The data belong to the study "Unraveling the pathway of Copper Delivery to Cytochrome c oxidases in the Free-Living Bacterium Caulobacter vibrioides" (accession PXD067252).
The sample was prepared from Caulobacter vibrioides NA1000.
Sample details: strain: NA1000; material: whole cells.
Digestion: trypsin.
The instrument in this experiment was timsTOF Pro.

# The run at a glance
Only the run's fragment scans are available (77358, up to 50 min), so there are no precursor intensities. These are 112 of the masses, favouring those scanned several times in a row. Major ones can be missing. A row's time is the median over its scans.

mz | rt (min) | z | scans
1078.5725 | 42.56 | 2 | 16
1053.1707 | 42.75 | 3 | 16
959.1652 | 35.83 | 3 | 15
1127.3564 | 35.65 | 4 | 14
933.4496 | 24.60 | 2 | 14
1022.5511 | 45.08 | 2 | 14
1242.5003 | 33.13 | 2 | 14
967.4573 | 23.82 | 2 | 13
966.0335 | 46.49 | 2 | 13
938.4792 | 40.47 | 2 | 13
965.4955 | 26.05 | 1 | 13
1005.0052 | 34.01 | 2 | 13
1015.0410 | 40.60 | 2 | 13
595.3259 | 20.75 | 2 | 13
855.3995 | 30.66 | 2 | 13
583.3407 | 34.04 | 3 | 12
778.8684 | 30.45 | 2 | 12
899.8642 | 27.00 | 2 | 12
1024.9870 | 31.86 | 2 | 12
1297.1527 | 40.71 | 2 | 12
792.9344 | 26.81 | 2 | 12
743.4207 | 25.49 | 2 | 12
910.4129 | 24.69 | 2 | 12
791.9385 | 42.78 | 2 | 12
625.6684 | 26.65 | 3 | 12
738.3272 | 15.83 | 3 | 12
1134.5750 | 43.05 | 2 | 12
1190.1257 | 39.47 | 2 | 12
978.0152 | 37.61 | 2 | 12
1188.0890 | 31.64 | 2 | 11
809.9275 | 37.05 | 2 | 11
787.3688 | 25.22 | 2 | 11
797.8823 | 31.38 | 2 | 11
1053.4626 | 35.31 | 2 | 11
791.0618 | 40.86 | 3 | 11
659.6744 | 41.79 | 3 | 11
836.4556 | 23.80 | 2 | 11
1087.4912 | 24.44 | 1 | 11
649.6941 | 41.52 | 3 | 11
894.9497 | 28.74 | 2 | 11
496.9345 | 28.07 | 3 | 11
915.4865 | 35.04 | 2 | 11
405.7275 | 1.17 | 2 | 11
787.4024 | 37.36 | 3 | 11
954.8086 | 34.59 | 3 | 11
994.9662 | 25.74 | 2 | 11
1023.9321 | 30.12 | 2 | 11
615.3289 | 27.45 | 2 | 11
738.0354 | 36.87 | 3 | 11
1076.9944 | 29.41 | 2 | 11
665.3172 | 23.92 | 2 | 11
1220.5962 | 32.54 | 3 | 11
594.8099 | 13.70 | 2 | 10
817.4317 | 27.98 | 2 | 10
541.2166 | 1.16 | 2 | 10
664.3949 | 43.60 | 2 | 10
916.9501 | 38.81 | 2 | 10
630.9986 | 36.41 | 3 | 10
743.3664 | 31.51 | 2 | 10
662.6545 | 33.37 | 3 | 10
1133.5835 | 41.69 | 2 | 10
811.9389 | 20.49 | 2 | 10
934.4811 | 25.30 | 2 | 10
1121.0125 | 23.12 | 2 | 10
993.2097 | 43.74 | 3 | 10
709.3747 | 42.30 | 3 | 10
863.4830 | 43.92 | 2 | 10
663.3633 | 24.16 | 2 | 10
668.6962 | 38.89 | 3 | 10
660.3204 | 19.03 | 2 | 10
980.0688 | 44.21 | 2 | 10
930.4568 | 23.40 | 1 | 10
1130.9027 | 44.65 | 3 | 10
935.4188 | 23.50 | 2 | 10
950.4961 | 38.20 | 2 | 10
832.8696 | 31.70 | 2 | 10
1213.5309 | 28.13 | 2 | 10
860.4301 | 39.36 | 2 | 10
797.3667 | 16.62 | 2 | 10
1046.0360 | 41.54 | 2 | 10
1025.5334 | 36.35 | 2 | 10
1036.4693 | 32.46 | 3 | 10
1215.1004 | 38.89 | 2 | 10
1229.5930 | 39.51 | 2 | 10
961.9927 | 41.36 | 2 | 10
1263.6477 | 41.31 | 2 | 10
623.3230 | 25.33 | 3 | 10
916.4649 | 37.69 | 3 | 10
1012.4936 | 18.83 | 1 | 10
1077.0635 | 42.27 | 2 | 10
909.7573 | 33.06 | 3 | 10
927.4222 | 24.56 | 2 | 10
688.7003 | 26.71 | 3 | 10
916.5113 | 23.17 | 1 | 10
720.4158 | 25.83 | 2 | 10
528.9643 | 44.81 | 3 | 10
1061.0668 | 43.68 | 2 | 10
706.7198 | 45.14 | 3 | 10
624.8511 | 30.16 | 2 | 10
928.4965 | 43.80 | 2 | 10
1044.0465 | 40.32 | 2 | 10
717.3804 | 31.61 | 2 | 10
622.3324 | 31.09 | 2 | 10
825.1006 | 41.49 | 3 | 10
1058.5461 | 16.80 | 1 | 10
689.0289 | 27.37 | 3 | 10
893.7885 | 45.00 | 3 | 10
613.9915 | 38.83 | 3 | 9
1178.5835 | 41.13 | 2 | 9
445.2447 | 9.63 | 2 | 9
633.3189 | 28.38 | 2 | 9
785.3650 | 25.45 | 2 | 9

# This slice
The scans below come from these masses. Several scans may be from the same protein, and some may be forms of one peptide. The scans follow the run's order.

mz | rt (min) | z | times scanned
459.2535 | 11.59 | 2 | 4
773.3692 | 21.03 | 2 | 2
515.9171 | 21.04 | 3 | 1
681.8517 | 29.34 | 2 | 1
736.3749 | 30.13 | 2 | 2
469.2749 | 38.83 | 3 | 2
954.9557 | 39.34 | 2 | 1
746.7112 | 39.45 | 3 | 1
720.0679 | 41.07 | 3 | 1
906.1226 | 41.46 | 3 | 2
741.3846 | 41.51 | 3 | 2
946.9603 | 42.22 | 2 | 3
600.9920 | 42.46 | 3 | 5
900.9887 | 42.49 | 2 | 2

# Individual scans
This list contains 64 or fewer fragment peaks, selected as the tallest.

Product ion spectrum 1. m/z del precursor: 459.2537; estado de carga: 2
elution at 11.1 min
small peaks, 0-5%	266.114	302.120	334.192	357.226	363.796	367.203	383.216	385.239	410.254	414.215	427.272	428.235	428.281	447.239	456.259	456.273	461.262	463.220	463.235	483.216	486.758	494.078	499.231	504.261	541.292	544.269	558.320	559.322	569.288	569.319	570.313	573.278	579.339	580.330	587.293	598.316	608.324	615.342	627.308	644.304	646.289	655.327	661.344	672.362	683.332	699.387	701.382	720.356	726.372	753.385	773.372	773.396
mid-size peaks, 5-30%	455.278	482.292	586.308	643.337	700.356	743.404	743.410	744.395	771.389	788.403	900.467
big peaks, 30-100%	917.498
Ions assigned:
ion	m/z
b3-NH3	367.203
b4	455.278
y5	463.235
a5	558.320
b5-NH3	569.288
b5	586.308
a6	615.342
b6	643.337
a7	672.362
b7-NH3	683.332
b7	700.356
a8	743.404
b8-H2O	753.385
b8	771.389
precursor	917.498
Call: RVQAMGGAK (prob. 99%)

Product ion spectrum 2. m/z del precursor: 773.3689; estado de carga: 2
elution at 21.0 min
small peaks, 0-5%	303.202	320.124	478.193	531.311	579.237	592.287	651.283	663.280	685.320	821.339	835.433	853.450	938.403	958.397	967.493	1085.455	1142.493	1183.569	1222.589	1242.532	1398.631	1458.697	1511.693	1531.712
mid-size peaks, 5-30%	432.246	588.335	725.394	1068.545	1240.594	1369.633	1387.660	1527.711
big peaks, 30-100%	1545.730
Ions assigned:
ion	m/z
y3	303.202
int. FGD	320.124
y4	432.246
b5	478.193
y5	531.311
b6	579.237
y6	588.335
y11 2+	592.287
y13-H2O 2+	685.320
y7	725.394
b8	821.339
y8-H2O	835.433
y8	853.450
b9	958.397
y9	967.493
y10	1068.545
y11	1183.569
y12-H2O	1222.589
y12	1240.594
y13-H2O	1369.633
y13	1387.660
y14	1458.697
precursor	1545.730
Call: SAFGDTNQHGVEGVK (prob. 99%)

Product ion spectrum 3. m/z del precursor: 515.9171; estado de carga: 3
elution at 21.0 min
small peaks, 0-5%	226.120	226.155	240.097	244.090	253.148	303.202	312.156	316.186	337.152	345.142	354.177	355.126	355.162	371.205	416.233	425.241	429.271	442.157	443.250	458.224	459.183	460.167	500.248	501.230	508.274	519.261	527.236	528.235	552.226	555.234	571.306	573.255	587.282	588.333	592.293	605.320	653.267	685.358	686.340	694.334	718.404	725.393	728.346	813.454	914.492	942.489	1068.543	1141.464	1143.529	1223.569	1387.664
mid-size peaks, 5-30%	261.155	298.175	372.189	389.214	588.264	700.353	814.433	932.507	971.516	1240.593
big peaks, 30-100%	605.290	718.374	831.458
The same neutral mass as scan 2, in a different charge state and at about the same time. Shared peaks include that scan's y3, y6, y7, y10, y11 2+, y12 and y13.
Ions assigned:
ion	m/z
y3	303.202
y6-NH3	571.306
y6	588.333
y11 2+	592.293
y13 2+	694.334
y7	725.393
y10	1068.543
y12-NH3	1223.569
y12	1240.593
y13	1387.664
Call: SAFGDTNQHGVEGVK (prob. 90%)

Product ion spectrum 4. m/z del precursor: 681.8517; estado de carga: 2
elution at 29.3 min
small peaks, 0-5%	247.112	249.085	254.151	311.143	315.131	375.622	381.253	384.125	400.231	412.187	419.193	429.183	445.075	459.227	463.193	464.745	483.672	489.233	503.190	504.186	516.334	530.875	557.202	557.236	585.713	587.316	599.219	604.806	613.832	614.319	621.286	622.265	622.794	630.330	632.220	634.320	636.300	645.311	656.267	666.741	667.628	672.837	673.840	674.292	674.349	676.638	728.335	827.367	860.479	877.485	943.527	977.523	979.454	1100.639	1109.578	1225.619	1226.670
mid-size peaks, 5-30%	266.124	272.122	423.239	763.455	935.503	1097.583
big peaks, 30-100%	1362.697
Ions assigned:
ion	m/z
b2	266.124
y3	423.239
b3	429.183
int. QYGN	463.193
y11-NH3 2+	604.806
precursor-H2O 2+	672.837
y7	763.455
b8	827.367
y8-NH3	860.479
y8	877.485
y10	1097.583
y11	1225.619
Call: HQYGNGVAIFTR (prob. 99%)

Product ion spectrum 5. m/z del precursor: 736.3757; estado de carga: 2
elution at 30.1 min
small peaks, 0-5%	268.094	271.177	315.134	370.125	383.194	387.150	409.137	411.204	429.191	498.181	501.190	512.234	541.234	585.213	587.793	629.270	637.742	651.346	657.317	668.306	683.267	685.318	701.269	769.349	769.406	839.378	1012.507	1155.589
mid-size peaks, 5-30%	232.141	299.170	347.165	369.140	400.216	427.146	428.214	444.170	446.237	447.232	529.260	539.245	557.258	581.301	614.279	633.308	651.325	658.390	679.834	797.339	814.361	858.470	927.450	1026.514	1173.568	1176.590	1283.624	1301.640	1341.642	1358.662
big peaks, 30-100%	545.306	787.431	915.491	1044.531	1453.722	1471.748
Ions assigned:
ion	m/z
y2	232.141
a3	271.177
b3	299.170
y3	347.165
int. QEE-H2O	369.140
int. QEE	387.150
b4	428.214
int. GQEE	444.170
y4	446.237
a5	529.260
b5-H2O	539.245
y5	545.306
b5	557.258
b6	614.279
y12 2+	651.325
a7	657.317
y6	658.390
y13 2+	679.834
b7	685.318
y7	787.431
b8-NH3	797.339
b8	814.361
y8	858.470
y9	915.491
b9	927.450
b10	1026.514
y10	1044.531
y11	1173.568
y12-H2O	1283.624
y12	1301.640
y13-NH3	1341.642
y13	1358.662
precursor	1471.748
Call: IGQEEGAELVVDGR (prob. 99%)

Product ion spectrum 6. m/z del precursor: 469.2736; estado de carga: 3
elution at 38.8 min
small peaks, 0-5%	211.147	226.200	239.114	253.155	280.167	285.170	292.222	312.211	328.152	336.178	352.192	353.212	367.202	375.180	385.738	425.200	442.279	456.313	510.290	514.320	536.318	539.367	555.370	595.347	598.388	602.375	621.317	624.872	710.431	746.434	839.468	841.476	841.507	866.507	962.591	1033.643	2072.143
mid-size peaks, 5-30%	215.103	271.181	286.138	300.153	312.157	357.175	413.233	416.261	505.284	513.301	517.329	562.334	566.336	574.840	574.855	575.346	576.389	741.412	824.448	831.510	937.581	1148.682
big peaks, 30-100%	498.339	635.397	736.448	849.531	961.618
Ions assigned:
ion	m/z
int. VD	215.103
int. TH	239.114
y2-NH3	271.181
int. AVD	286.138
int. DAI	300.153
int. AVDA	357.175
y7-H2O 2+	416.261
y4	498.339
y9 2+	517.329
y10-NH3 2+	566.336
y10 2+	574.840
y10 2+ iso1	575.346
y5	635.397
y6	736.448
y7-H2O	831.510
y7	849.531
y9	1033.643
y10	1148.682
Call: SAVDAILTHPLIR (prob. 90%)

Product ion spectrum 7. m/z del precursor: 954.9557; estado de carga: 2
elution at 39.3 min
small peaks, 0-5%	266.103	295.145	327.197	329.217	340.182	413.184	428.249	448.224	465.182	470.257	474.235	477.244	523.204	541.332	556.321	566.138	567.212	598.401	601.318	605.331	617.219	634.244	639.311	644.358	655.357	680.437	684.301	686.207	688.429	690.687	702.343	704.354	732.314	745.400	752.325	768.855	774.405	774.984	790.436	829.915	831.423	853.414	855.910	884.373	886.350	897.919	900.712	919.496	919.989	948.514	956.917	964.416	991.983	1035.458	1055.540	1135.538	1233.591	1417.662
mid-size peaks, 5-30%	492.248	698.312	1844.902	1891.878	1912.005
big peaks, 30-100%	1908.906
Ions assigned:
ion	m/z
b3	413.184
y4-CH4SO	428.249
y4-H2O	474.235
y4	492.248
y5-CH4SO	541.332
y5	605.331
b6	698.312
b8	884.373
b13	1417.662
precursor	1908.906
Call: WPEGEVADSSFVIPTM(+15.99)K (prob. 90%)

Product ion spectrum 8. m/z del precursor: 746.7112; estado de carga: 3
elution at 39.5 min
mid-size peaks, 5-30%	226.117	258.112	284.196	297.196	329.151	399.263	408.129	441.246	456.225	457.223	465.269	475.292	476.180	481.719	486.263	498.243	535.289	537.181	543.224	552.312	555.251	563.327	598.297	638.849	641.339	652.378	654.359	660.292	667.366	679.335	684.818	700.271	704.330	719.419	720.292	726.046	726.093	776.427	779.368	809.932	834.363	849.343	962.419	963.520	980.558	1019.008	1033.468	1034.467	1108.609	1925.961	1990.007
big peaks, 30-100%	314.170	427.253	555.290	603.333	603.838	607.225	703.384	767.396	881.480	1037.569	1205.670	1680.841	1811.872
Ions assigned:
ion	m/z
int. GAP	226.117
b3	314.170
a4	399.263
b4	427.253
y8 2+	441.246
y4	456.225
int. PAGVLN	552.312
y5	555.290
y12 2+	603.333
y12 2+ iso1	603.838
y13 2+	638.849
y6	654.359
y14 2+	667.366
y16 2+	767.396
b7	834.363
y8	881.480
b9	962.419
y9-NH3	963.520
y9	980.558
y20-NH3 2+	1019.008
b10	1033.468
b10 iso1	1034.467
y10	1037.569
y11	1108.609
y12	1205.670
y17	1680.841
y18	1811.872
y20-CH4SO	1990.007
Call: LAELMM(+15.99)EAGAPAGVLNVVHGDK (prob. 80%); or LAELM(+15.99)MEAGAPAGVLNVVHGDK (prob. 20%)
These differ only in where the modification sits.

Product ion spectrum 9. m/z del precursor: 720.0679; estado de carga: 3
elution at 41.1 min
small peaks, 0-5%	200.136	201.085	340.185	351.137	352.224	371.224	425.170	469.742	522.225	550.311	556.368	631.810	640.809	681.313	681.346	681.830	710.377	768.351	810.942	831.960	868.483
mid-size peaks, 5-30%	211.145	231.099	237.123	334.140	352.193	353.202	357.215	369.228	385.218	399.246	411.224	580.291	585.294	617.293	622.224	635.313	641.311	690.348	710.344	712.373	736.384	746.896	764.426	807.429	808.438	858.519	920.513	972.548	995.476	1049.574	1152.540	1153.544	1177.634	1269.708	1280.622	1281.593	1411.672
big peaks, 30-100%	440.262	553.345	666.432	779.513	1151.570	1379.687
Ions assigned: none
Call: no confident match
A peptide near this m/z would explain some peaks: VDAVISHNSIDQVILIAPPR/3 at m/z 719.74, with y3 369.228, y4 440.262, y5 553.345, y6 666.432, y7 779.513, b11 1151.570

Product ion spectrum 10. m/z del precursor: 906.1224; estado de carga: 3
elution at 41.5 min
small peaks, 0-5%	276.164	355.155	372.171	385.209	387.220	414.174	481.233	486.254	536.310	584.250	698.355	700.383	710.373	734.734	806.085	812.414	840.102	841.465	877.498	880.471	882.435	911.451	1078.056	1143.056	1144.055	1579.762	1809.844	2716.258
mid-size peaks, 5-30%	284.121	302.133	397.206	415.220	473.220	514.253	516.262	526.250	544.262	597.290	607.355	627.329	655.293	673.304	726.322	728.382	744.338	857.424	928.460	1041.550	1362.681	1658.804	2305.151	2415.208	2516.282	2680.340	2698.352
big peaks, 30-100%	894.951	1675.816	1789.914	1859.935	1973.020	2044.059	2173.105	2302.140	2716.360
Ions assigned:
ion	m/z
y2	276.164
b3-H2O	284.121
b3	302.133
int. EAIA	385.209
a4	387.220
b4-H2O	397.206
b4	415.220
int. ETLE	473.220
a5	516.262
b5-H2O	526.250
y4	536.310
b5	544.262
y5	607.355
b6-H2O	655.293
b6	673.304
b7-H2O	726.322
b7	744.338
b8	857.424
y8	877.498
y16 2+	894.951
b17-H2O 2+	911.451
b9	928.460
b10	1041.550
y20-H2O 2+	1078.056
y21-NH3 2+	1143.056
y12	1362.681
y15-NH3	1658.804
y15	1675.816
y17	1859.935
y18	1973.020
y19	2044.059
y20	2173.105
y21	2302.140
y22	2415.208
y23	2516.282
precursor	2716.360
Call: AETLEEAIALPSEHQYGNGVAIFTR (prob. 99%)

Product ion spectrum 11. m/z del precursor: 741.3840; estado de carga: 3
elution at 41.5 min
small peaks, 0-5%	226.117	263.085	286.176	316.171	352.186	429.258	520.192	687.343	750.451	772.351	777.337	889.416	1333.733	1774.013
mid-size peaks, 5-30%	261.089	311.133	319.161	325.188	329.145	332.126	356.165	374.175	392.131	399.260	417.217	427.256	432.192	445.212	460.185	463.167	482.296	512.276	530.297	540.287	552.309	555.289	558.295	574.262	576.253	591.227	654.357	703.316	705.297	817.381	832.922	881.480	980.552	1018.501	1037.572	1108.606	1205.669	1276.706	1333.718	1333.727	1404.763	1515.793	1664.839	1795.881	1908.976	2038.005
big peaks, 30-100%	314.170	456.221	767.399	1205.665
Ions assigned:
ion	m/z
int. GAP	226.117
int. ME	261.089
a3	286.176
b3	314.170
y3	319.161
int. PAGV	325.188
int. EAGA	329.145
int. MEA	332.126
int. ELM-H2O	356.165
int. ELM	374.175
int. MME	392.131
a4	399.260
b4	427.256
int. AELM	445.212
y4	456.221
int. MMEA	463.167
a5	530.297
b5-H2O	540.287
y5	555.289
b5	558.295
y6	654.357
y16 2+	767.399
y17 2+	832.922
y8	881.480
b8	889.416
y9	980.552
y10	1037.572
y11	1108.606
y12	1205.665
y13	1276.706
y14	1333.718
y15	1404.763
y16-H2O	1515.793
y17	1664.839
y18	1795.881
y19	1908.976
y20	2038.005
Call: LAELMMEAGAPAGVLNVVHGDK (prob. 99%)

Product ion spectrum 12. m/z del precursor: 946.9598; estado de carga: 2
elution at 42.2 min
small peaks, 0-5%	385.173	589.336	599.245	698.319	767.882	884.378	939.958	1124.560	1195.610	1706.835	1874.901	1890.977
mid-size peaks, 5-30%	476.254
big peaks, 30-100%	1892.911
Against scan 7, the neutral mass is about 15.99 Da lighter. The peaks in common include scan 7's b6 and b8. Moved by the same mass: that scan's y4 to 476.254, y5 to 589.336.
Ions assigned:
ion	m/z
y4	476.254
y5	589.336
b5	599.245
b6	698.319
b8	884.378
y10	1124.560
y11	1195.610
y16	1706.835
precursor	1892.911
Call: WPEGEVADSSFVIPTMK (prob. 90%)

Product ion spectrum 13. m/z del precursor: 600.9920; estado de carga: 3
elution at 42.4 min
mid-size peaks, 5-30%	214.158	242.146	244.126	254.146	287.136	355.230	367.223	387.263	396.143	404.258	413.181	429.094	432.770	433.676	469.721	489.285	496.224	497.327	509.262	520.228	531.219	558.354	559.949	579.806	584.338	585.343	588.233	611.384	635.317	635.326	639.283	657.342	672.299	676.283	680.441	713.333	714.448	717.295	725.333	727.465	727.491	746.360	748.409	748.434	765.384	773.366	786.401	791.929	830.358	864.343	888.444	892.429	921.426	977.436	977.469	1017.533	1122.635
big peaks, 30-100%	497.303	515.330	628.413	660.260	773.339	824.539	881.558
Ions assigned:
ion	m/z
y7-NH3 2+	404.258
y8-NH3 2+	432.770
y4	515.330
b4	531.219
y5-NH3	611.384
y5	628.413
b5	660.260
y6	727.491
b6	773.339
y7	824.539
y8	881.558
b8	977.436
Call: TYHEEIFGPVLQIVR (prob. 99%)

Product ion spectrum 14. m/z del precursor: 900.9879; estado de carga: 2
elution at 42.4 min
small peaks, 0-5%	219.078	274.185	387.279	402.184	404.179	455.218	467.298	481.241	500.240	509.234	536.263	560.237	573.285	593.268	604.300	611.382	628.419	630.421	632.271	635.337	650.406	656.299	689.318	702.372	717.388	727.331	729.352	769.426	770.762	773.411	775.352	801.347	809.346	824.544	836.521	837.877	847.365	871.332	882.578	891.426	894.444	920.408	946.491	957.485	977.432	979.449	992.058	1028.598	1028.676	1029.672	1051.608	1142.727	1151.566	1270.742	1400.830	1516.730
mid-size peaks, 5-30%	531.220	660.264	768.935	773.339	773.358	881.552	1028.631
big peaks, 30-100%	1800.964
Same neutral mass as scan 13, in a different charge state and at about the same time. Recurring here: that scan's b4, b5, b6, b8, y5, y7 and y8.
Ions assigned:
ion	m/z
y2	274.185
y3	387.279
b3	402.184
int. HEEI	509.234
b4	531.220
y5-NH3	611.382
y5	628.419
a5	632.271
b5	660.264
y13 2+	768.935
b6	773.339
y7	824.544
y8	881.552
b7	920.408
b8	977.432
y9	1028.631
y11	1270.742
precursor	1800.964
Call: TYHEEIFGPVLQIVR (prob. 99%)

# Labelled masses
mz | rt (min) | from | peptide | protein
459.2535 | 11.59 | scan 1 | RVQAMGGAK | methylmalonate-semialdehyde dehydrogenase (CoA acylating) (A0A0H3CA89)
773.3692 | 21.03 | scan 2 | SAFGDTNQHGVEGVK | methylmalonate-semialdehyde dehydrogenase (CoA acylating) (A0A0H3CA89)
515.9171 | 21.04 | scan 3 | SAFGDTNQHGVEGVK | methylmalonate-semialdehyde dehydrogenase (CoA acylating) (A0A0H3CA89)
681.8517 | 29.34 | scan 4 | HQYGNGVAIFTR | methylmalonate-semialdehyde dehydrogenase (CoA acylating) (A0A0H3CA89)
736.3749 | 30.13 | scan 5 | IGQEEGAELVVDGR | methylmalonate-semialdehyde dehydrogenase (CoA acylating) (A0A0H3CA89)
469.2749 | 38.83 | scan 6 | SAVDAILTHPLIR | methylmalonate-semialdehyde dehydrogenase (CoA acylating) (A0A0H3CA89)
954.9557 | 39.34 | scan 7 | WPEGEVADSSFVIPTM(+15.99)K | methylmalonate-semialdehyde dehydrogenase (CoA acylating) (A0A0H3CA89)
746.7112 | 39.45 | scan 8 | LAELMM(+15.99)EAGAPAGVLNVVHGDK (site uncertain) | methylmalonate-semialdehyde dehydrogenase (CoA acylating) (A0A0H3CA89)
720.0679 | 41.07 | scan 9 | unlabelled | -
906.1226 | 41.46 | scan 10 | AETLEEAIALPSEHQYGNGVAIFTR | methylmalonate-semialdehyde dehydrogenase (CoA acylating) (A0A0H3CA89)
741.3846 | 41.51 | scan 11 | LAELMMEAGAPAGVLNVVHGDK | methylmalonate-semialdehyde dehydrogenase (CoA acylating) (A0A0H3CA89)
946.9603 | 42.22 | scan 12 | WPEGEVADSSFVIPTMK | methylmalonate-semialdehyde dehydrogenase (CoA acylating) (A0A0H3CA89)
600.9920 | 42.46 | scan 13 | TYHEEIFGPVLQIVR | methylmalonate-semialdehyde dehydrogenase (CoA acylating) (A0A0H3CA89)
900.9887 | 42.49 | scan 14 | TYHEEIFGPVLQIVR | methylmalonate-semialdehyde dehydrogenase (CoA acylating) (A0A0H3CA89)

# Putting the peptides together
- Scans 1, 2, 3, 4, 5, 6, 7, 8, 10, 11, 12, 13 and 14: 9 peptides of methylmalonate-semialdehyde dehydrogenase (CoA acylating) (CCNA_02357, A0A0H3CA89). These scans cover residues 185-219, 243-251, 339-352, 379-418, 456-470 and 482-498 of its 498 residues.